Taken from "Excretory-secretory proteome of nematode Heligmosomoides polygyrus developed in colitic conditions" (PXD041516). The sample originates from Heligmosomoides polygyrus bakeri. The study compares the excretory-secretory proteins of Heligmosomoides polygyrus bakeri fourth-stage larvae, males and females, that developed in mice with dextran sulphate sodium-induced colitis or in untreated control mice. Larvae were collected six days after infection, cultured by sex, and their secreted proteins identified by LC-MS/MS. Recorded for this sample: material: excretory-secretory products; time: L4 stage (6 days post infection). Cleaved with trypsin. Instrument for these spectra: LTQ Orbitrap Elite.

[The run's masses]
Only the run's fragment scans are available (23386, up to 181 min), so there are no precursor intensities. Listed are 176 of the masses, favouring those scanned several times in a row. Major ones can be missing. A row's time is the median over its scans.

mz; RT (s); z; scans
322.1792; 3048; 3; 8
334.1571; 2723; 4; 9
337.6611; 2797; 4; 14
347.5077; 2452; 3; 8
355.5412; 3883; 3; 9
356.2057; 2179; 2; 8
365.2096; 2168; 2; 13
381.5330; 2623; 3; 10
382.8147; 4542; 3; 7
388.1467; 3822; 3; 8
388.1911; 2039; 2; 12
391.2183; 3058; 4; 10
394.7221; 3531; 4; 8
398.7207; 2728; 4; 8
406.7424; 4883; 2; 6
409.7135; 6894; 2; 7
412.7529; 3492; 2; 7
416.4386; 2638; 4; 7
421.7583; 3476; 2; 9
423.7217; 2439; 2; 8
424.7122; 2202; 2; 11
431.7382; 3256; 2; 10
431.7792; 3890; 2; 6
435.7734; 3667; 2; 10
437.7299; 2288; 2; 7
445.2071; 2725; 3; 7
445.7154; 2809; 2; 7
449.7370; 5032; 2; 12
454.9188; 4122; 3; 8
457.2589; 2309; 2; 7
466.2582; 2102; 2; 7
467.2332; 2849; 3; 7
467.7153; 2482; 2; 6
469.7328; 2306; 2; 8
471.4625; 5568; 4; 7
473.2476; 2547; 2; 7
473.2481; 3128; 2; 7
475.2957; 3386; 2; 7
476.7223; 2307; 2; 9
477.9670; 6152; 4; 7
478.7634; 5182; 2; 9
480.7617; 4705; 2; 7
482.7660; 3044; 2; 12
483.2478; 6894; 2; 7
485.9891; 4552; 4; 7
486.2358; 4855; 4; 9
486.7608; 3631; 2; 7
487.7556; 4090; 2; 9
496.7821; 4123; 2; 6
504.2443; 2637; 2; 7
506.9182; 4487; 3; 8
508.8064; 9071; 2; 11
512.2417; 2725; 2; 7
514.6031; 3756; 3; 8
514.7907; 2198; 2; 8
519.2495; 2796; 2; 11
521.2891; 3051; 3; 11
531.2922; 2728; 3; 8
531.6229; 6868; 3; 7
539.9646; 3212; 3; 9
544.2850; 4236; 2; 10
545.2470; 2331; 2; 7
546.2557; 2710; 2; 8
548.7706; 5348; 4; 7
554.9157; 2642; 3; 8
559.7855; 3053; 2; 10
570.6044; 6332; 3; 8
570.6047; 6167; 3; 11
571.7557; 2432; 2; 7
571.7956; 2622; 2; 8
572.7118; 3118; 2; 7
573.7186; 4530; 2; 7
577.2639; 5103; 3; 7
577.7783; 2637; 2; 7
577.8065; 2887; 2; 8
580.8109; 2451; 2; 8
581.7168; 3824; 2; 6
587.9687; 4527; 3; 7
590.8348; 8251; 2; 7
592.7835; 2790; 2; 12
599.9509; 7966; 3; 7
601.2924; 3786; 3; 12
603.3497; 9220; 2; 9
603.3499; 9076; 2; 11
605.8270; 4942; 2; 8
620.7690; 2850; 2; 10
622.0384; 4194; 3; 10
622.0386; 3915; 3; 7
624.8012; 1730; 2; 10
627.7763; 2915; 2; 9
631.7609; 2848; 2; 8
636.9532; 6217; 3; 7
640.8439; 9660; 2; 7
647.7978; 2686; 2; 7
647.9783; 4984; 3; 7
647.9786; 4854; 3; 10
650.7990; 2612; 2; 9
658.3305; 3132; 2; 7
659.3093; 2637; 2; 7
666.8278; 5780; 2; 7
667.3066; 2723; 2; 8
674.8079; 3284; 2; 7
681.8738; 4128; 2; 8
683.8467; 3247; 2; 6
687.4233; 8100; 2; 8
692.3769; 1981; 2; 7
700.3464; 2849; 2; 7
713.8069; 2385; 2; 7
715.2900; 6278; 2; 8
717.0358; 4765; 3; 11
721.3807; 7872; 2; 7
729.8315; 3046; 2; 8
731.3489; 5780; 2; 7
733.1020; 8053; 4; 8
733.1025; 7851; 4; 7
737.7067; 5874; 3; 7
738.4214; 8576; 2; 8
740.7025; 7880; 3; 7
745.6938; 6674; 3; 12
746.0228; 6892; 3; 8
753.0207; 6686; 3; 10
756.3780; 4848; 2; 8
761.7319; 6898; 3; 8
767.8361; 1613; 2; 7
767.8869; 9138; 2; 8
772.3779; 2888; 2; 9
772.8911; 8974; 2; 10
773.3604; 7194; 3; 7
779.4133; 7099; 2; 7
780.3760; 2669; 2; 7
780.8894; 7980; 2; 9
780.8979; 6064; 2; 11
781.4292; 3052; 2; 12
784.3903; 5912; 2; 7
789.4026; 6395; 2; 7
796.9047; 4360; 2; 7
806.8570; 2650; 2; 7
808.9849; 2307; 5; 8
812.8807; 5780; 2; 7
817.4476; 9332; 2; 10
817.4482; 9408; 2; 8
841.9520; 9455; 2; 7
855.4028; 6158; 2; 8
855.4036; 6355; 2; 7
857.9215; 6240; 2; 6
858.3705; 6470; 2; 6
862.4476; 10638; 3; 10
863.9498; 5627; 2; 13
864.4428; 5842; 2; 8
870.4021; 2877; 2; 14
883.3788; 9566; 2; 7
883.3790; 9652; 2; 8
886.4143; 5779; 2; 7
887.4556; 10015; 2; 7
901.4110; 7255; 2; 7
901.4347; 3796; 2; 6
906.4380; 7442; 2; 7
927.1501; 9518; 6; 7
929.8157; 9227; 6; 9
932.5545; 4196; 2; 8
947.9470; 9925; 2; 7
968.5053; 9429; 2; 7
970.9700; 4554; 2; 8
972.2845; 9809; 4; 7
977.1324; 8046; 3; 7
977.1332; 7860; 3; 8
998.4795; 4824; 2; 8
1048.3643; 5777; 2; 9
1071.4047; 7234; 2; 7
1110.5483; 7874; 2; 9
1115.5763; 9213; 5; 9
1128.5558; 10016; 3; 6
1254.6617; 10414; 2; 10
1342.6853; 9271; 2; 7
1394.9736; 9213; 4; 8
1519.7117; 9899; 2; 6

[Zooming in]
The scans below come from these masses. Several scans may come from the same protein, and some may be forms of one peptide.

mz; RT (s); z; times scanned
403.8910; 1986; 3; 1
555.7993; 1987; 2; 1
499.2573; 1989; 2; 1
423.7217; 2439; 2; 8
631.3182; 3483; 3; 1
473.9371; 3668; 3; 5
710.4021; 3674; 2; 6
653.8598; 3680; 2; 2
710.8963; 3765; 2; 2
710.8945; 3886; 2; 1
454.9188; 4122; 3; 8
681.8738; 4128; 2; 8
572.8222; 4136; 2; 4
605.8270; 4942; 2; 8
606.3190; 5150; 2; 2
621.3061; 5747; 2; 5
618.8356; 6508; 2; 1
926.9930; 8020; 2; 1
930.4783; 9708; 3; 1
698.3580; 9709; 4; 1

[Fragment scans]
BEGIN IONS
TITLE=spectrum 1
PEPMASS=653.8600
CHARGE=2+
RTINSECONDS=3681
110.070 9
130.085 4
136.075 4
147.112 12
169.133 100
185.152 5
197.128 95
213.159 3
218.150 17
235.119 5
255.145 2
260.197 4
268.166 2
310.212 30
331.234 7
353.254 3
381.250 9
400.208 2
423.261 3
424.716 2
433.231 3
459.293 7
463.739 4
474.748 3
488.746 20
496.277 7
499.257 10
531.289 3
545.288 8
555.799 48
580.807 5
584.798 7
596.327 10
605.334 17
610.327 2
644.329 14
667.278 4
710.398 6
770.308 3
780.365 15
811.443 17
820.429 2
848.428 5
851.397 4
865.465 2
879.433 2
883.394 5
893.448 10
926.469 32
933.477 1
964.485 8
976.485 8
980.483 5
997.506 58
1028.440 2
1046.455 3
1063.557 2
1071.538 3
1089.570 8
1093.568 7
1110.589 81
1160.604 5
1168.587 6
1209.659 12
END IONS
What each peak is: 147.112 is y1, 218.150 is y2, 331.234 is y3, 459.293 is y4, 710.398 is y6, 811.443 is y7, 926.469 is y8, 463.739 is y8^2, 997.506 is y9, 499.257 is y9^2, 1110.589 is y10, 555.799 is y10^2, 1209.659 is y11, 605.334 is y11^2, 197.128 is b2, 310.212 is b3, 381.250 is b4, 496.277 is b5, 848.428 is b8, 424.716 is b8^2, 976.485 is b9, 488.746 is b9^2, 1089.570 is b10, 545.288 is b10^2, 1160.604 is b11, 580.807 is b11^2, 130.085 is y1-17, 980.483 is y9-17, 1093.568 is y10-17, 596.327 is y11-18^2, 169.133 is a2, 353.254 is a4, 820.429 is a8, 213.159 is VL internal, 110.070 is immonium H
Shortlist:
- PVLADTNHQIAK [99%]
Source protein: thioredoxin-dependent peroxiredoxin (HPBE_LOCUS24496, A0A183GP77)

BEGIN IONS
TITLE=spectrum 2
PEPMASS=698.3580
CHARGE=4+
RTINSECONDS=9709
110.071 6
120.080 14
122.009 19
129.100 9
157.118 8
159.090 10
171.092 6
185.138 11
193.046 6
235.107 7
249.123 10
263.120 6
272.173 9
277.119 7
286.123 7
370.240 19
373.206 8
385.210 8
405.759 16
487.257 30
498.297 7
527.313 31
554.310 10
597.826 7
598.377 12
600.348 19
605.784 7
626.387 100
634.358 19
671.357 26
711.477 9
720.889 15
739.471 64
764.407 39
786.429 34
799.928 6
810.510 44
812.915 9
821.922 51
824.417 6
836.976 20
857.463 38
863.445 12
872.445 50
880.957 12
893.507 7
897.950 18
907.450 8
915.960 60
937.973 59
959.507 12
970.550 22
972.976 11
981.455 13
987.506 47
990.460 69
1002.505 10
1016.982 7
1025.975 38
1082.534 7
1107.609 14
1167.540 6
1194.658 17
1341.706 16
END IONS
What each peak is: 272.173 is y2, 600.348 is y5, 786.429 is y6, 857.463 is y7, 970.550 is y8, 1107.609 is y9, 554.310 is y9^2, 597.826 is y10^2, 1341.706 is y11, 671.357 is y11^2, 720.889 is y12^2, 764.407 is y13^2, 821.922 is y14^2, 872.445 is y15^2, 915.960 is y16^2, 990.460 is y17^2, 1025.975 is y18^2, 626.387 is b6, 739.471 is b7, 370.240 is b7^2, 810.510 is b8, 405.759 is b8^2, 959.507 is b9, 1002.505 is b19^2, 812.915 is y14-18^2, 863.445 is y15-18^2, 907.450 is y16-17^2, 981.455 is y17-18^2, 1016.982 is y18-18^2, 711.477 is a7, 235.107 is FS internal, 385.210 is DVAV internal, 110.071 is immonium H, 120.080 is immonium F, 159.090 is immonium W
Shortlist:
- KIDVAVLAC[Methylthio]STDSVFSHLAWINTPR picked at isotope +1 [99%]
Source protein: thioredoxin-dependent peroxiredoxin (HPBE_LOCUS24496, A0A183GP77)

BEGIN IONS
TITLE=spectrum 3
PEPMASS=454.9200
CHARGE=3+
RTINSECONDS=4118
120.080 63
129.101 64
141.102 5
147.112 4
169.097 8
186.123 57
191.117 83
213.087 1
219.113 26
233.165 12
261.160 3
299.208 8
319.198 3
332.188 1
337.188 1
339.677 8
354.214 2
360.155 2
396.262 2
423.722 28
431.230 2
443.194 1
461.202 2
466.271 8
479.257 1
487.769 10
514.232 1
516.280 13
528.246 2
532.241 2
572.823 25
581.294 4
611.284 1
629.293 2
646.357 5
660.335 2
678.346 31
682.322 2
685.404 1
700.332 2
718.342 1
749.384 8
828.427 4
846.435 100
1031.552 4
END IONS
What each peak is: 147.112 is y1, 319.198 is y3, 466.271 is y4, 581.294 is y5, 678.346 is y6, 339.677 is y6^2, 749.384 is y7, 846.435 is y8, 423.722 is y8^2, 487.769 is y9^2, 1031.552 is y10, 516.280 is y10^2, 572.823 is y11^2, 646.357 is y12^2, 219.113 is b2, 685.404 is b7, 129.101 is y1-18, 660.335 is y6-18, 828.427 is y8-18, 479.257 is y9-17^2, 191.117 is a2, 141.102 is PA-28 internal, 169.097 is PA internal, 186.123 is GK internal, 213.087 is PD internal, 233.165 is FI-28 internal, 261.160 is FI internal, 299.208 is IGK internal, 354.214 is GKPA internal, 360.155 is PDF internal, 396.262 is IGKP internal, 461.202 is PDFT internal, 528.246 is PAPDF internal, 532.241 is PDFTA internal, 629.293 is PAPDFT internal, 120.080 is immonium F
Shortlist:
- AFIGKPAPDFTAK [99%]
Source protein: thioredoxin-dependent peroxiredoxin (HPBE_LOCUS24496, A0A183GP77)

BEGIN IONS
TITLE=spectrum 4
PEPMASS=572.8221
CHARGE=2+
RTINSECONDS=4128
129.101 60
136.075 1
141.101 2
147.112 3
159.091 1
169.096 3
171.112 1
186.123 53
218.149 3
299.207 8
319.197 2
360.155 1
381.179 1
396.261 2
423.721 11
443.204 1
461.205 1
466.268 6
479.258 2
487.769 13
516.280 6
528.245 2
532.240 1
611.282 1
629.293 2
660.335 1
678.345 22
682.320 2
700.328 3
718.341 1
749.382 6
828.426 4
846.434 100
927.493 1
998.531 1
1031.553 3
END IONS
Relative to scan 3, this peptide measures about 218.11 Da lighter. The peaks in common include scan 3's y4, y6, y7, y8, y8^2, y9^2, y10 and y10^2.
What each peak is: 147.112 is y1, 218.149 is y2, 319.197 is y3, 466.268 is y4, 678.345 is y6, 749.382 is y7, 846.434 is y8, 423.721 is y8^2, 487.769 is y9^2, 1031.553 is y10, 516.280 is y10^2, 171.112 is b2, 299.207 is b3, 396.261 is b4, 927.493 is b9, 998.531 is b10, 129.101 is y1-18, 660.335 is y6-18, 828.426 is y8-18, 479.258 is y9-17^2, 141.101 is PA-28 internal, 169.096 is PA internal, 186.123 is GK internal, 360.155 is PDF internal, 381.179 is PAPD internal, 461.205 is PDFT internal, 528.245 is PAPDF internal, 532.240 is PDFTA internal, 629.293 is PAPDFT internal
Shortlist:
- IGKPAPDFTAK [99%]
Source protein: thioredoxin-dependent peroxiredoxin (HPBE_LOCUS24496, A0A183GP77)

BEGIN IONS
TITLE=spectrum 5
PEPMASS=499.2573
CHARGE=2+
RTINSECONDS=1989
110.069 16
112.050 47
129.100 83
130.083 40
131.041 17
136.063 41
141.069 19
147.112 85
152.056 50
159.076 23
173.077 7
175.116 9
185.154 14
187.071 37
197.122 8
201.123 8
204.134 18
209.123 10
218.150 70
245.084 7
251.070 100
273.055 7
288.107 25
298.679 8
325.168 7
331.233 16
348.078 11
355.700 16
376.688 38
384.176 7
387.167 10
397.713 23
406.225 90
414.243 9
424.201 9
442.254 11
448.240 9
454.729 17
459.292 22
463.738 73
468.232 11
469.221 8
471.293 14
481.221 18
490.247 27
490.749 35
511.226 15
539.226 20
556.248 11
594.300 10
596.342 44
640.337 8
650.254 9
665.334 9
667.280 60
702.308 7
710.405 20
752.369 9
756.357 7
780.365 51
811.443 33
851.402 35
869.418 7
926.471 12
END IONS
Against scan 1, this peptide measures about 309.21 Da lighter. Recurring here: scan 1's y1, y2, y3, y4, y7, y8 and y8^2. Shifted by that mass: scan 1's b5 to 187.071 (b2 here), b8 to 539.226 (b5 here), b9 to 667.280 (b6 here), b10 to 780.365 (b7 here), b11 to 851.402 (b8 here).
What each peak is: 147.112 is y1, 218.150 is y2, 331.233 is y3, 459.292 is y4, 298.679 is y5^2, 355.700 is y6^2, 811.443 is y7, 406.225 is y7^2, 926.471 is y8, 463.738 is y8^2, 187.071 is b2, 539.226 is b5, 667.280 is b6, 780.365 is b7, 851.402 is b8, 201.123 is y2-17, 397.713 is y7-17^2, 454.729 is y8-18^2, 650.254 is b6-17, 159.076 is a2, 511.226 is a5, 752.369 is a7, 490.247 is precursor-18^2, 110.069 is immonium H
Shortlist:
- ADTNHQIAK [99%]
Source protein: thioredoxin-dependent peroxiredoxin (HPBE_LOCUS24496, A0A183GP77)

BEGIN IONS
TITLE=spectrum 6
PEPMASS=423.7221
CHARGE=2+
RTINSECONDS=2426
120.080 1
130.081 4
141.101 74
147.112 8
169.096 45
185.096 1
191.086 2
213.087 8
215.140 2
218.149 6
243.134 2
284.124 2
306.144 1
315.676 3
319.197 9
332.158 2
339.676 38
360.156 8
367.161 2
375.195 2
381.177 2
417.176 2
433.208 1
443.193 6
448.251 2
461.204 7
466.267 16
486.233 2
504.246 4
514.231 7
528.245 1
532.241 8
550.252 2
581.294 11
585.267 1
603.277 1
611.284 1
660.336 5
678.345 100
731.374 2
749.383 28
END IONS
Compared with scan 4, the neutral mass is about 298.20 Da lighter. Recurring here: scan 4's y1, y2, y3, y4, y6 and y7.
What each peak is: 147.112 is y1, 218.149 is y2, 319.197 is y3, 466.267 is y4, 581.294 is y5, 678.345 is y6, 339.676 is y6^2, 749.383 is y7, 375.195 is y7^2, 169.096 is b2, 381.177 is b4, 528.245 is b5, 448.251 is y4-18, 660.336 is y6-18, 731.374 is y7-18, 611.284 is b6-18, 141.101 is a2, 213.087 is PD internal, 284.124 is APD internal, 360.156 is PDF internal, 461.204 is PDFT internal, 532.241 is PDFTA internal, 120.080 is immonium F
Shortlist:
- PAPDFTAK [99%]
Source protein: thioredoxin-dependent peroxiredoxin (HPBE_LOCUS24496, A0A183GP77)

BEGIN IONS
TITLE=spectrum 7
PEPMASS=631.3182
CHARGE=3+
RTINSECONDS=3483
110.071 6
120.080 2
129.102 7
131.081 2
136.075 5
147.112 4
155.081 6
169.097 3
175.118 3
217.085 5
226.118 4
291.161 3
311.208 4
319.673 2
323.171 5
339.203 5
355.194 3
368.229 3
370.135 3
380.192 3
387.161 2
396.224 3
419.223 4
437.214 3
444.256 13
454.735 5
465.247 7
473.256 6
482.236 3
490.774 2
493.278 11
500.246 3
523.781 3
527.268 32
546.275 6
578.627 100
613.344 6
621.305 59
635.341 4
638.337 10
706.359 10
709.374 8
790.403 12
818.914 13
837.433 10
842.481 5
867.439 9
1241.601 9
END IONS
What each peak is: 175.118 is y1, 444.256 is y4, 291.161 is y5^2, 638.337 is y6, 319.673 is y6^2, 709.374 is y7, 355.194 is y7^2, 837.433 is y9, 419.223 is y9^2, 454.735 is y10^2, 1241.601 is y13, 621.305 is y13^2, 706.359 is y15^2, 790.403 is y17^2, 818.914 is y18^2, 546.275 is y18^3, 867.439 is y19^2, 578.627 is y19^3, 131.081 is a2, 155.081 is PG internal, 169.097 is PA internal, 226.118 is GPA internal, 323.171 is PGPA internal, 339.203 is PAGL internal, 380.192 is PGPAG internal, 493.278 is PGPAGL internal, 110.071 is immonium H, 136.075 is immonium Y
Shortlist:
- GTPGPAGLP[Oxidation]GYAGAAGHP[Oxidation]GVR [70%]
Source protein: Col_cuticle_N domain-containing protein (HPBE_LOCUS15505, A0A183G2I0), if the peptide is right

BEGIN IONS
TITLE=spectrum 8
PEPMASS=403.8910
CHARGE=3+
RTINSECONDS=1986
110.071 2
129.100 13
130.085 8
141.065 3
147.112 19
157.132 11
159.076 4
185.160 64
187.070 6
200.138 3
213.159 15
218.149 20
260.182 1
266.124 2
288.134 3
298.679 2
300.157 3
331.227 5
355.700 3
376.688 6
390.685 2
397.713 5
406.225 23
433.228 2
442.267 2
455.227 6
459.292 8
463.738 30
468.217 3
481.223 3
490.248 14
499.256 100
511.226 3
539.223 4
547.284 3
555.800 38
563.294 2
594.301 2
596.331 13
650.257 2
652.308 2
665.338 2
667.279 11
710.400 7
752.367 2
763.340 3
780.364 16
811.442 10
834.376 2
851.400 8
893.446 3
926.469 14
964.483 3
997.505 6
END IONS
Relative to scan 1, the neutral mass is about 97.05 Da lighter. The peaks in common include scan 1's y4, y6, y7, y8, y8^2, y9, y9^2 and y10^2. Moved by the same mass: that scan's b3 to 213.159 (b2 here).
What each peak is: 147.112 is y1, 218.149 is y2, 459.292 is y4, 298.679 is y5^2, 710.400 is y6, 355.700 is y6^2, 811.442 is y7, 406.225 is y7^2, 926.469 is y8, 463.738 is y8^2, 997.505 is y9, 499.256 is y9^2, 555.800 is y10^2, 213.159 is b2, 129.100 is y1-18, 130.085 is y1-17, 200.138 is y2-18, 442.267 is y4-17, 397.713 is y7-17^2, 455.227 is y8-17^2, 490.248 is y9-18^2, 547.284 is y10-17^2, 159.076 is AD-28 internal, 187.070 is AD internal, 266.124 is HQ internal, 300.157 is LAD internal, 110.071 is immonium H
Shortlist:
- VLADTNHQIAK [99%]
Source protein: thioredoxin-dependent peroxiredoxin (HPBE_LOCUS24496, A0A183GP77)

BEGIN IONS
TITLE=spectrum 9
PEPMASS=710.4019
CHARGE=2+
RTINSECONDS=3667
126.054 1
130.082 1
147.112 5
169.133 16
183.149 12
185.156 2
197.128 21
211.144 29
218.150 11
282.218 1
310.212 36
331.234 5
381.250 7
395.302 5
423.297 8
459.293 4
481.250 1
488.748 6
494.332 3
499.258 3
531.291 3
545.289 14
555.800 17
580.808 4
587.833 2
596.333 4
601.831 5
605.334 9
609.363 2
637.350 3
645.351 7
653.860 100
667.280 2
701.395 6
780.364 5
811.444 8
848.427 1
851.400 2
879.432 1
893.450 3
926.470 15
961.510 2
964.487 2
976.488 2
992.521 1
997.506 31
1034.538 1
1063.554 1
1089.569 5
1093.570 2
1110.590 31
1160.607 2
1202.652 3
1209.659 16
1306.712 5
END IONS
Compared with scan 1, this peptide measures about 113.08 Da heavier. The peaks in common include scan 1's y7, y8, y9, y9^2, y10, y10^2, y11 and y11^2. Shifted by that mass: that scan's b2 to 310.212 (b3 here), b3 to 423.297 (b4 here), b4 to 494.332 (b5 here), b5 to 609.363 (b6 here), b8 to 961.510 (b9 here).
What each peak is: 147.112 is y1, 218.150 is y2, 331.234 is y3, 459.293 is y4, 811.444 is y7, 926.470 is y8, 997.506 is y9, 499.258 is y9^2, 1110.590 is y10, 555.800 is y10^2, 1209.659 is y11, 605.334 is y11^2, 1306.712 is y12, 653.860 is y12^2, 211.144 is b2, 310.212 is b3, 423.297 is b4, 494.332 is b5, 609.363 is b6, 961.510 is b9, 1089.569 is b10, 545.289 is b10^2, 1202.652 is b11, 601.831 is b11^2, 637.350 is b12^2, 1093.570 is y10-17, 596.333 is y11-18^2, 645.351 is y12-17^2, 183.149 is a2, 282.218 is a3, 395.302 is a4, 701.395 is precursor-18^2, 169.133 is PV-28 internal, 197.128 is PV internal, 381.250 is PVLA internal
Shortlist:
- IPVLADTNHQIAK [99%]
Source protein: thioredoxin-dependent peroxiredoxin (HPBE_LOCUS24496, A0A183GP77)

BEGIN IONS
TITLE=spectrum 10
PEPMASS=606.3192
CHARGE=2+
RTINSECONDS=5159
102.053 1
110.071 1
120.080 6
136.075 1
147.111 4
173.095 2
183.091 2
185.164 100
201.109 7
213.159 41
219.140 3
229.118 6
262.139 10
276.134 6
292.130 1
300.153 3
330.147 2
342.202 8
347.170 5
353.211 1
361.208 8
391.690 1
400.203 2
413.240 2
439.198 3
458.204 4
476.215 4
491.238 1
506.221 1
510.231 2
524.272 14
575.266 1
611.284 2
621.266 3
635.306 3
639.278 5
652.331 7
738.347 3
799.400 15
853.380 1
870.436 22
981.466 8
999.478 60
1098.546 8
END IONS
What each peak is: 147.111 is y1, 262.139 is y2, 361.208 is y3, 524.272 is y4, 652.331 is y5, 799.400 is y6, 400.203 is y6^2, 870.436 is y7, 999.478 is y8, 1098.546 is y9, 213.159 is b2, 342.202 is b3, 413.240 is b4, 635.306 is y5-17, 391.690 is y6-17^2, 981.466 is y8-18, 491.238 is y8-18^2, 185.164 is a2, 229.118 is VQ[Deamidated] internal, 276.134 is FQ internal, 292.130 is QY internal, 300.153 is VQ[Deamidated]A internal, 347.170 is AFQ internal, 439.198 is FQY internal, 476.215 is Q[Deamidated]AFQ internal, 510.231 is AFQY internal, 120.080 is immonium F, 136.075 is immonium Y
Shortlist:
- LVQ[Deamidated]AFQYVDK [99%]
Source protein: thioredoxin-dependent peroxiredoxin (HPBE_LOCUS24496, A0A183GP77)

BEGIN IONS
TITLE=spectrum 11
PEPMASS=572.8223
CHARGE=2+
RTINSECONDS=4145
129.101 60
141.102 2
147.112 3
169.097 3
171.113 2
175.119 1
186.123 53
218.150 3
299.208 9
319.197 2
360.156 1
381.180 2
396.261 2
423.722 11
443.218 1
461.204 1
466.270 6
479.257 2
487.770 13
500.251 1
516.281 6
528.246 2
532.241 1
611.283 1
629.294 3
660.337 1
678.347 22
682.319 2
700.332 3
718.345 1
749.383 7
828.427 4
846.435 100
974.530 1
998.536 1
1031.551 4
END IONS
The same precursor as scan 4 and at about the same time. Recurring here: that scan's y4, y6, y7, y8, y8^2, y9^2, y10 and y10^2.
What each peak is: 147.112 is y1, 218.150 is y2, 319.197 is y3, 466.270 is y4, 678.347 is y6, 749.383 is y7, 846.435 is y8, 423.722 is y8^2, 974.530 is y9, 487.770 is y9^2, 1031.551 is y10, 516.281 is y10^2, 171.113 is b2, 299.208 is b3, 396.261 is b4, 998.536 is b10, 129.101 is y1-18, 660.337 is y6-18, 828.427 is y8-18, 479.257 is y9-17^2, 141.102 is PA-28 internal, 169.097 is PA internal, 186.123 is GK internal, 360.156 is PDF internal, 381.180 is PAPD internal, 461.204 is PDFT internal, 528.246 is PAPDF internal, 532.241 is PDFTA internal, 629.294 is PAPDFT internal
Shortlist:
- IGKPAPDFTAK [99%]
Source protein: thioredoxin-dependent peroxiredoxin (HPBE_LOCUS24496, A0A183GP77)

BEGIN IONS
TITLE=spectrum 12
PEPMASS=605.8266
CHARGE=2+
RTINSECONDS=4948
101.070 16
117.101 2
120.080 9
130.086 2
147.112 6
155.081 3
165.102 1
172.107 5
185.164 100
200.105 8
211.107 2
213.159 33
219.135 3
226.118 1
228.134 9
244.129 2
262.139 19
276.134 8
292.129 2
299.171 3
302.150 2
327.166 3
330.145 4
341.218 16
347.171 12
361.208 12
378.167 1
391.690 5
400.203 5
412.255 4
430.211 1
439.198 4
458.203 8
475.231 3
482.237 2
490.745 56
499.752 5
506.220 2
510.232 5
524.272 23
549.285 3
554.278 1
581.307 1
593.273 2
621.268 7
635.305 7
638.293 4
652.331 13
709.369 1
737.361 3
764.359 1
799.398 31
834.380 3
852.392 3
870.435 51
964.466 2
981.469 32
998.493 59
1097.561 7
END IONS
Relative to scan 10, the neutral mass is about 0.99 Da lighter. Recurring here: scan 10's y1, y2, y3, y4, y5, y6, y6^2 and y7. Moved by the same mass: scan 10's b3 to 341.218, b4 to 412.255, y8 to 998.493, y9 to 1097.561.
What each peak is: 147.112 is y1, 262.139 is y2, 361.208 is y3, 524.272 is y4, 652.331 is y5, 799.398 is y6, 400.203 is y6^2, 870.435 is y7, 998.493 is y8, 499.752 is y8^2, 1097.561 is y9, 549.285 is y9^2, 213.159 is b2, 341.218 is b3, 412.255 is b4, 130.086 is y1-17, 244.129 is y2-18, 635.305 is y5-17, 391.690 is y6-17^2, 981.469 is y8-17, 490.745 is y8-18^2, 185.164 is a2, 228.134 is VQ internal, 276.134 is FQ internal, 292.129 is QY internal, 299.171 is VQA internal, 347.171 is QAF internal, 378.167 is YVD internal, 439.198 is FQY internal, 475.231 is QAFQ internal, 510.232 is AFQY internal, 101.070 is immonium Q, 120.080 is immonium F
Shortlist:
- LVQAFQYVDK [99%]
Source protein: thioredoxin-dependent peroxiredoxin (HPBE_LOCUS24496, A0A183GP77)

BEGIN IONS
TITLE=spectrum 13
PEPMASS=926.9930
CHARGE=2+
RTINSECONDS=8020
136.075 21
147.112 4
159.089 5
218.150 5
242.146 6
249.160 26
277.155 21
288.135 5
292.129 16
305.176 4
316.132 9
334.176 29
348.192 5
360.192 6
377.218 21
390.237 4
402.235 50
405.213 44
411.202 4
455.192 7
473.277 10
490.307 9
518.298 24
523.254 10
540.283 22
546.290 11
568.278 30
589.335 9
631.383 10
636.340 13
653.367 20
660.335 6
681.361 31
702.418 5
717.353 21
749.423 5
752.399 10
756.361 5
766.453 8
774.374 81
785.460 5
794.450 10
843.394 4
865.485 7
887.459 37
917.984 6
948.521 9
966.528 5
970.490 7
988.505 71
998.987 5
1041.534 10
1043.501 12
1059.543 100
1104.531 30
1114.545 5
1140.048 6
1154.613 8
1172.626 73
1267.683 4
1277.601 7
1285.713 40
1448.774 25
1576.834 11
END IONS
What each peak is: 147.112 is y1, 218.150 is y2, 402.235 is y4, 546.290 is y6, 660.335 is y7, 717.353 is y8, 774.374 is y9, 887.459 is y10, 988.505 is y11, 1059.543 is y12, 1172.626 is y13, 1285.713 is y14, 1448.774 is y15, 1576.834 is y17, 277.155 is b2, 334.176 is b3, 405.213 is b4, 568.278 is b5, 681.361 is b6, 794.450 is b7, 865.485 is b8, 966.528 is b9, 756.361 is y9-18, 970.490 is y11-18, 1041.534 is y12-18, 1154.613 is y13-18, 948.521 is b9-18, 249.160 is a2, 377.218 is a4, 540.283 is a5, 653.367 is a6, 766.453 is a7, 917.984 is precursor-18^2, 292.129 is GAY internal, 348.192 is AYL internal, 390.237 is YLL internal, 136.075 is immonium Y
Shortlist:
- YLGAYLLATLGGNGSPSAK [99%]
Source protein: Large ribosomal subunit protein P2 (HPBE_LOCUS947, A0A183F454)

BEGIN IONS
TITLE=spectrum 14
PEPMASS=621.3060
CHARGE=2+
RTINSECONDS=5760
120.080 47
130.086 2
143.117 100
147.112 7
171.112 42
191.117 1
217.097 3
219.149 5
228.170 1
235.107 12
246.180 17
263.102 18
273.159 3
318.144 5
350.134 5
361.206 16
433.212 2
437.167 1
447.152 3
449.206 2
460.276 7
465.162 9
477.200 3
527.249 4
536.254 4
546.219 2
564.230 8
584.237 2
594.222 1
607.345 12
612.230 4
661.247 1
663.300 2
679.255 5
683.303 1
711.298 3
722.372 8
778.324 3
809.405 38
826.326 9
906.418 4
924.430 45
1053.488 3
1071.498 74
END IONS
What each peak is: 147.112 is y1, 246.180 is y2, 361.206 is y3, 460.276 is y4, 607.345 is y5, 722.372 is y6, 809.405 is y7, 924.430 is y8, 1071.498 is y9, 536.254 is y9^2, 171.112 is b2, 433.212 is b4, 130.086 is y1-17, 228.170 is y2-18, 906.418 is y8-18, 1053.488 is y9-18, 527.249 is y9-18^2, 143.117 is a2, 235.107 is FD-28 internal, 263.102 is FD internal, 350.134 is FDS internal, 449.206 is VFDS internal, 465.162 is FDSD internal, 477.200 is DFVD internal, 120.080 is immonium F
Shortlist:
- AVFDSDFVDVK [99%]
Source protein: thioredoxin-dependent peroxiredoxin (HPBE_LOCUS24496, A0A183GP77)

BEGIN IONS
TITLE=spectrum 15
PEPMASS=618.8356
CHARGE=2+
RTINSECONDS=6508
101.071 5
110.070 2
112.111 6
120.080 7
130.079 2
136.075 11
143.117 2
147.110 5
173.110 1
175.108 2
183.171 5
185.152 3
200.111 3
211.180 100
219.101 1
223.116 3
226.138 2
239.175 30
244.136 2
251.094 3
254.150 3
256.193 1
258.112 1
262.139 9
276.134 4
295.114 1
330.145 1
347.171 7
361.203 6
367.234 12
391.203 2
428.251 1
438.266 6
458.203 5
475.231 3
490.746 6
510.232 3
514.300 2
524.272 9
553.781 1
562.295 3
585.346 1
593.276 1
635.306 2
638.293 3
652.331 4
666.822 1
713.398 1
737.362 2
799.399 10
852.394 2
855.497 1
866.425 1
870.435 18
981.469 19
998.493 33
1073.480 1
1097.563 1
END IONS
Relative to scan 12, the neutral mass is about 26.02 Da heavier. The peaks in common include scan 12's y1, y2, y4, y5, y6, y7, y8 and y9. Moved by the same mass: scan 12's b2 to 239.175, b3 to 367.234, b4 to 438.266.
What each peak is: 147.110 is y1, 262.139 is y2, 524.272 is y4, 652.331 is y5, 799.399 is y6, 870.435 is y7, 998.493 is y8, 1097.563 is y9, 239.175 is b2, 367.234 is b3, 438.266 is b4, 713.398 is b6, 635.306 is y5-17, 981.469 is y8-17, 490.746 is y8-18^2, 112.111 is a1, 211.180 is a2, 276.134 is FQ internal, 347.171 is QAF internal, 475.231 is QAFQ internal, 510.232 is AFQY internal, 101.071 is immonium Q, 120.080 is immonium F, 136.075 is immonium Y
Shortlist:
- [Delta:H(2)C(2)]-LVQAFQYVDK [85%]
Source protein: thioredoxin-dependent peroxiredoxin (HPBE_LOCUS24496, A0A183GP77)

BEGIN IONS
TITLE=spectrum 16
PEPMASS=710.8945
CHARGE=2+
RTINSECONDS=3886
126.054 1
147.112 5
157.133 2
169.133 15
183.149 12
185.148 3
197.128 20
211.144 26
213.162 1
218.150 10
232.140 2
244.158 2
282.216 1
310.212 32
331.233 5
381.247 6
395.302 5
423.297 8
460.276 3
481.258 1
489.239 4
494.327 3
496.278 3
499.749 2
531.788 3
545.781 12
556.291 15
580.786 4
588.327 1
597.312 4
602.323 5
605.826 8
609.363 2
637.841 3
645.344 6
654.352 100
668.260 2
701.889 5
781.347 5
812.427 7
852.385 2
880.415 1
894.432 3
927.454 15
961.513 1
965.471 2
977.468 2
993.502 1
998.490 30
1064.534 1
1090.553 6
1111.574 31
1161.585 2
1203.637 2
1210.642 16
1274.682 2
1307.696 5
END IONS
Compared with scan 9, the neutral mass is about 0.99 Da heavier. Shared peaks include scan 9's b2, b3, b4, b6, b9, y1, y2 and y3. Moved by the same mass, divided by the ion's charge: scan 9's b10 to 1090.553, b10^2 to 545.781, b11 to 1203.637, b11^2 to 602.323, b12^2 to 637.841.
What each peak is: 147.112 is y1, 218.150 is y2, 331.233 is y3, 460.276 is y4, 812.427 is y7, 927.454 is y8, 998.490 is y9, 499.749 is y9^2, 1111.574 is y10, 556.291 is y10^2, 1210.642 is y11, 605.826 is y11^2, 1307.696 is y12, 654.352 is y12^2, 211.144 is b2, 310.212 is b3, 423.297 is b4, 609.363 is b6, 961.513 is b9, 481.258 is b9^2, 1090.553 is b10, 545.781 is b10^2, 1203.637 is b11, 602.323 is b11^2, 1274.682 is b12, 637.841 is b12^2, 597.312 is y11-17^2, 645.344 is y12-18^2, 183.149 is a2, 282.216 is a3, 395.302 is a4, 701.889 is precursor-18^2, 169.133 is PV-28 internal, 197.128 is PV internal, 213.162 is VL internal, 381.247 is PVLA internal, 496.278 is PVLAD internal
Shortlist:
- IPVLADTNHQ[Deamidated]IAK [99%]
Source protein: thioredoxin-dependent peroxiredoxin (HPBE_LOCUS24496, A0A183GP77)

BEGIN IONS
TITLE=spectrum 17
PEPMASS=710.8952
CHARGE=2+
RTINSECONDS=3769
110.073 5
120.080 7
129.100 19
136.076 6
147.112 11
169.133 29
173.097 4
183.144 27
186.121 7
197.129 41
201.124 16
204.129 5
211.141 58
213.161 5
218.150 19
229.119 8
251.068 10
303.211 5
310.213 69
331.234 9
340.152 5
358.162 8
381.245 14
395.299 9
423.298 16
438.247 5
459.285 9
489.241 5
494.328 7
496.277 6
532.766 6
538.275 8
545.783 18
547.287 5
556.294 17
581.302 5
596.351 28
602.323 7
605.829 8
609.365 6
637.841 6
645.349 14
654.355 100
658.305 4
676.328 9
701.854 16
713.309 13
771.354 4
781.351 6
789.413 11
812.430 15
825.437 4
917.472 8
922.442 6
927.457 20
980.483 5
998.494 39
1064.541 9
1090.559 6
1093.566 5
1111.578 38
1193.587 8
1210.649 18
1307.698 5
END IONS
Same precursor as scan 16, but 2 min earlier. A modification may sit on another residue here, which would move the fragments between the two sites. The peaks in common include that scan's y8, y9, y10, y10^2, y11, y11^2, y12 and y12^2.
What each peak is: 147.112 is y1, 218.150 is y2, 331.234 is y3, 596.351 is y5, 812.430 is y7, 927.457 is y8, 998.494 is y9, 1111.578 is y10, 556.294 is y10^2, 1210.649 is y11, 605.829 is y11^2, 1307.698 is y12, 654.355 is y12^2, 211.141 is b2, 310.213 is b3, 423.298 is b4, 494.328 is b5, 609.365 is b6, 825.437 is b8, 1090.559 is b10, 545.783 is b10^2, 602.323 is b11^2, 637.841 is b12^2, 201.124 is y2-17, 980.483 is y9-18, 1093.566 is y10-18, 547.287 is y10-18^2, 645.349 is y12-18^2, 169.133 is PV-28 internal, 197.129 is PV internal, 213.161 is VL internal, 496.277 is PVLAD internal, 110.073 is immonium H
Shortlist:
- IPVLADTN[Deamidated]HQIAK [98%]
Source protein: thioredoxin-dependent peroxiredoxin (HPBE_LOCUS24496, A0A183GP77)

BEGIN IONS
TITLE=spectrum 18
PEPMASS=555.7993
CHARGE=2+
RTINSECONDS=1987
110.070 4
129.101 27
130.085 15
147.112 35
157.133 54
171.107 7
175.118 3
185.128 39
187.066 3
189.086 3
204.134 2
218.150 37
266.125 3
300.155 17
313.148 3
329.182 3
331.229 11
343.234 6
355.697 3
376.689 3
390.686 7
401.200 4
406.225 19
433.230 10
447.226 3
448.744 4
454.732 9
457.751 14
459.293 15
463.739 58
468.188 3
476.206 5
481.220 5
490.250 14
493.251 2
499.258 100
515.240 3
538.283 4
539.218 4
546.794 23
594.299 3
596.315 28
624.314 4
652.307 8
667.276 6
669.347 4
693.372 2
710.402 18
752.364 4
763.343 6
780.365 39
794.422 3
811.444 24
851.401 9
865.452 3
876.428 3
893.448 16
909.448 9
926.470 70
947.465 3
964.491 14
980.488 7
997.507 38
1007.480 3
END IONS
Relative to scan 8, this peptide measures about 99.07 Da lighter. Shared peaks include scan 8's y6, y6^2, y7, y7^2, y8, y8^2, y9 and y9^2.
What each peak is: 147.112 is y1, 218.150 is y2, 459.293 is y4, 710.402 is y6, 355.697 is y6^2, 811.444 is y7, 406.225 is y7^2, 926.470 is y8, 463.739 is y8^2, 997.507 is y9, 499.258 is y9^2, 185.128 is b2, 300.155 is b3, 401.200 is b4, 652.307 is b6, 780.365 is b7, 390.686 is b7^2, 893.448 is b8, 447.226 is b8^2, 964.491 is b9, 129.101 is y1-18, 130.085 is y1-17, 693.372 is y6-17, 794.422 is y7-17, 909.448 is y8-17, 454.732 is y8-18^2, 980.488 is y9-17, 490.250 is y9-18^2, 763.343 is b7-17, 876.428 is b8-17, 947.465 is b9-17, 157.133 is a2, 624.314 is a6, 752.364 is a7, 865.452 is a8, 546.794 is precursor-18^2, 266.125 is HQ internal, 493.251 is NHQI internal, 110.070 is immonium H
Shortlist:
- LADTNHQIAK [99%]
Source protein: thioredoxin-dependent peroxiredoxin (HPBE_LOCUS24496, A0A183GP77)

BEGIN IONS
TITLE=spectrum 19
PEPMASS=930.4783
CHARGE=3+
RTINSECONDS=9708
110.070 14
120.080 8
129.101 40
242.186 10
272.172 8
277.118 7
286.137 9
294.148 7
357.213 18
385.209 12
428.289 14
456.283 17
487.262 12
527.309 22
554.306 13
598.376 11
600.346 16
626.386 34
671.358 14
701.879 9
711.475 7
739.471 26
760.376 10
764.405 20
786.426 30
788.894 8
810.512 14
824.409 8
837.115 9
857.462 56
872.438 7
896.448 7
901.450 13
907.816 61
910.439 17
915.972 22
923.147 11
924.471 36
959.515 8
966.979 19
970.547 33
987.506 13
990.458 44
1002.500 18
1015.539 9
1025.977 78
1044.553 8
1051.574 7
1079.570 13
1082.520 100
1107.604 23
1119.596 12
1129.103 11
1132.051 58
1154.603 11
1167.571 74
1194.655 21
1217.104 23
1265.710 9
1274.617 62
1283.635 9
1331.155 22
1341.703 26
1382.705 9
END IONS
What each peak is: 272.172 is y2, 487.262 is y4, 600.346 is y5, 786.426 is y6, 857.462 is y7, 970.547 is y8, 1107.604 is y9, 554.306 is y9^2, 1341.703 is y11, 671.358 is y11^2, 764.405 is y13^2, 872.438 is y15^2, 990.458 is y17^2, 1025.977 is y18^2, 1082.520 is y19^2, 1132.051 is y20^2, 1167.571 is y21^2, 1217.104 is y22^2, 1274.617 is y23^2, 1331.155 is y24^2, 242.186 is b2, 357.213 is b3, 456.283 is b4, 626.386 is b6, 739.471 is b7, 810.512 is b8, 910.439 is b17^2, 966.979 is b18^2, 1002.500 is b19^2, 428.289 is a4, 711.475 is a7, 924.471 is precursor-18^3, 385.209 is DVAV internal, 110.070 is immonium H, 120.080 is immonium F
Shortlist:
- KIDVAVLAC[Methylthio]STDSVFSHLAWINTPR [99%]
Source protein: thioredoxin-dependent peroxiredoxin (HPBE_LOCUS24496, A0A183GP77)

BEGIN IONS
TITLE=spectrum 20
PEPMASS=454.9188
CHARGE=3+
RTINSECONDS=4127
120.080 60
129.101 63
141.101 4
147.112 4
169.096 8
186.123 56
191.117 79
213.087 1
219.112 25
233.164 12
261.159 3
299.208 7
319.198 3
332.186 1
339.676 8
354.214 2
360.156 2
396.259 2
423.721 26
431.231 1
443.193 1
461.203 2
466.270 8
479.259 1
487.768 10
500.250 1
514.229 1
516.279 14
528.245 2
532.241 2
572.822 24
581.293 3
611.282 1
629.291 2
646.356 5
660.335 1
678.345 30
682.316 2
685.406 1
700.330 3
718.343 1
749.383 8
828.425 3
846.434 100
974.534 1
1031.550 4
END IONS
The same precursor as scan 3 and at about the same time. The peaks in common include scan 3's y7, y8, y8^2, y9^2, y10, y10^2, y11^2 and y12^2.
What each peak is: 147.112 is y1, 319.198 is y3, 466.270 is y4, 581.293 is y5, 678.345 is y6, 339.676 is y6^2, 749.383 is y7, 846.434 is y8, 423.721 is y8^2, 974.534 is y9, 487.768 is y9^2, 1031.550 is y10, 516.279 is y10^2, 572.822 is y11^2, 646.356 is y12^2, 219.112 is b2, 685.406 is b7, 129.101 is y1-18, 660.335 is y6-18, 828.425 is y8-18, 479.259 is y9-17^2, 191.117 is a2, 141.101 is PA-28 internal, 169.096 is PA internal, 186.123 is GK internal, 213.087 is PD internal, 233.164 is FI-28 internal, 261.159 is FI internal, 299.208 is IGK internal, 354.214 is GKPA internal, 360.156 is PDF internal, 396.259 is IGKP internal, 461.203 is PDFT internal, 528.245 is PAPDF internal, 532.241 is PDFTA internal, 629.291 is PAPDFT internal, 120.080 is immonium F
Shortlist:
- AFIGKPAPDFTAK [99%]
Source protein: thioredoxin-dependent peroxiredoxin (HPBE_LOCUS24496, A0A183GP77)

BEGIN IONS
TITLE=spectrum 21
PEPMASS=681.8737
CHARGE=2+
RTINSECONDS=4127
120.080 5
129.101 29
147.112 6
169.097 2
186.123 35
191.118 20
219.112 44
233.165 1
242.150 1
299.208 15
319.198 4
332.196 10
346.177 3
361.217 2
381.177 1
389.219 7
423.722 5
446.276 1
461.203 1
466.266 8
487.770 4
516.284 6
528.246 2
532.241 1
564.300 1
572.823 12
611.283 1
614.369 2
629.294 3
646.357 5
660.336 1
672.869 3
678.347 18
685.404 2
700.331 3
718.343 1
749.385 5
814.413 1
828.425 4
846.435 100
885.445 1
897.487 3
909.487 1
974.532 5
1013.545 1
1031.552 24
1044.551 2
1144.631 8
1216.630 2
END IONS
The same neutral mass as scan 20, in a different charge state and at about the same time. Recurring here: scan 20's y8, y8^2, y9, y9^2, y10, y10^2, y11^2 and y12^2.
What each peak is: 147.112 is y1, 319.198 is y3, 466.266 is y4, 678.347 is y6, 749.385 is y7, 846.435 is y8, 423.722 is y8^2, 974.532 is y9, 487.770 is y9^2, 1031.552 is y10, 516.284 is y10^2, 1144.631 is y11, 572.823 is y11^2, 646.357 is y12^2, 219.112 is b2, 332.196 is b3, 389.219 is b4, 614.369 is b6, 685.404 is b7, 897.487 is b9, 1044.551 is b10, 1216.630 is b12, 129.101 is y1-18, 660.336 is y6-18, 828.425 is y8-18, 1013.545 is y10-18, 564.300 is b11-18^2, 191.118 is a2, 672.869 is precursor-18^2, 169.097 is PA internal, 186.123 is GK internal, 299.208 is IGK internal, 381.177 is PAPD internal, 446.276 is FIGK internal, 461.203 is PDFT internal, 528.246 is PAPDF internal, 532.241 is PDFTA internal, 629.294 is PAPDFT internal, 120.080 is immonium F
Shortlist:
- AFIGKPAPDFTAK [99%]
Source protein: thioredoxin-dependent peroxiredoxin (HPBE_LOCUS24496, A0A183GP77)

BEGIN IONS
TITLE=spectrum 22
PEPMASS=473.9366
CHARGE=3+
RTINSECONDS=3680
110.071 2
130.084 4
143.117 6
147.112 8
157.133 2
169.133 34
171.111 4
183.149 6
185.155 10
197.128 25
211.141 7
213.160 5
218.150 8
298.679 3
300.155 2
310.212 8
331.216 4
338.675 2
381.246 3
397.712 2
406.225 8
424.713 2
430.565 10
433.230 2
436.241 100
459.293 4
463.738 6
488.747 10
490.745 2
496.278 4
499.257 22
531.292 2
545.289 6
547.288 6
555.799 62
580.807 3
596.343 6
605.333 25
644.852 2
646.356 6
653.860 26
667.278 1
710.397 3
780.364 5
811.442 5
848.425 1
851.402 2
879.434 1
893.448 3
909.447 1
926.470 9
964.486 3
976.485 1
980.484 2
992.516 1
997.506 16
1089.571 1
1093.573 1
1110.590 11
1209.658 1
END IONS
The same neutral mass as scan 9, in a different charge state and at about the same time. The peaks in common include scan 9's y8, y9, y9^2, y10, y10^2, y11, y11^2 and y12^2.
What each peak is: 147.112 is y1, 218.150 is y2, 459.293 is y4, 298.679 is y5^2, 811.442 is y7, 406.225 is y7^2, 926.470 is y8, 463.738 is y8^2, 997.506 is y9, 499.257 is y9^2, 1110.590 is y10, 555.799 is y10^2, 1209.658 is y11, 605.333 is y11^2, 653.860 is y12^2, 436.241 is y12^3, 211.141 is b2, 310.212 is b3, 1089.571 is b10, 545.289 is b10^2, 130.084 is y1-17, 397.712 is y7-17^2, 909.447 is y8-17, 980.484 is y9-17, 490.745 is y9-17^2, 1093.573 is y10-17, 547.288 is y10-17^2, 644.852 is y12-18^2, 183.149 is a2, 710.397 is precursor^2, 169.133 is PV-28 internal, 197.128 is PV internal, 213.160 is VL internal, 300.155 is LAD internal, 496.278 is PVLAD internal, 110.071 is immonium H
Shortlist:
- IPVLADTNHQIAK [99%]
Source protein: thioredoxin-dependent peroxiredoxin (HPBE_LOCUS24496, A0A183GP77)

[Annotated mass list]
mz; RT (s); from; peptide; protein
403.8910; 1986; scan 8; VLADTNHQIAK; thioredoxin-dependent peroxiredoxin (A0A183GP77)
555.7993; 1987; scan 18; LADTNHQIAK; thioredoxin-dependent peroxiredoxin (A0A183GP77)
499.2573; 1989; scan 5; ADTNHQIAK; thioredoxin-dependent peroxiredoxin (A0A183GP77)
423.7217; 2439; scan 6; PAPDFTAK; thioredoxin-dependent peroxiredoxin (A0A183GP77)
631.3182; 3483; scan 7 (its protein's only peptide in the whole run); GTPGPAGLP[Oxidation]GYAGAAGHP[Oxidation]GVR (uncertain); Col_cuticle_N domain-containing protein (A0A183G2I0), if the peptide is right (rests on one peptide)
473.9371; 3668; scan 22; IPVLADTNHQIAK; thioredoxin-dependent peroxiredoxin (A0A183GP77)
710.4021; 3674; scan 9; IPVLADTNHQIAK; thioredoxin-dependent peroxiredoxin (A0A183GP77)
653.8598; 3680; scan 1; PVLADTNHQIAK; thioredoxin-dependent peroxiredoxin (A0A183GP77)
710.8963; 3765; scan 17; IPVLADTN[Deamidated]HQIAK; thioredoxin-dependent peroxiredoxin (A0A183GP77)
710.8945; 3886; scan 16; IPVLADTNHQ[Deamidated]IAK; thioredoxin-dependent peroxiredoxin (A0A183GP77)
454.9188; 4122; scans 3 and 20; AFIGKPAPDFTAK; thioredoxin-dependent peroxiredoxin (A0A183GP77)
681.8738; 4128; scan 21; AFIGKPAPDFTAK; thioredoxin-dependent peroxiredoxin (A0A183GP77)
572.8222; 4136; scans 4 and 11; IGKPAPDFTAK; thioredoxin-dependent peroxiredoxin (A0A183GP77)
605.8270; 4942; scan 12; LVQAFQYVDK; thioredoxin-dependent peroxiredoxin (A0A183GP77)
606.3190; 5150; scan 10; LVQ[Deamidated]AFQYVDK; thioredoxin-dependent peroxiredoxin (A0A183GP77)
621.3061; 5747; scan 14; AVFDSDFVDVK; thioredoxin-dependent peroxiredoxin (A0A183GP77)
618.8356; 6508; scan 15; [Delta:H(2)C(2)]-LVQAFQYVDK; thioredoxin-dependent peroxiredoxin (A0A183GP77)
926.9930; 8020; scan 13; YLGAYLLATLGGNGSPSAK; Large ribosomal subunit protein P2 (A0A183F454)
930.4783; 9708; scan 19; KIDVAVLAC[Methylthio]STDSVFSHLAWINTPR; thioredoxin-dependent peroxiredoxin (A0A183GP77)
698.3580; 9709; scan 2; KIDVAVLAC[Methylthio]STDSVFSHLAWINTPR picked at isotope +1; thioredoxin-dependent peroxiredoxin (A0A183GP77)

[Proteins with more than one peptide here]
- Scans 1, 2, 3, 4, 5, 6, 8, 9, 10, 11, 12, 14, 15, 16, 17, 18, 19, 20, 21 and 22: 11 peptides of thioredoxin-dependent peroxiredoxin (HPBE_LOCUS24496, A0A183GP77). These scans cover residues 4-27, 65-89, 99-111 and 156-165 of its 196 residues.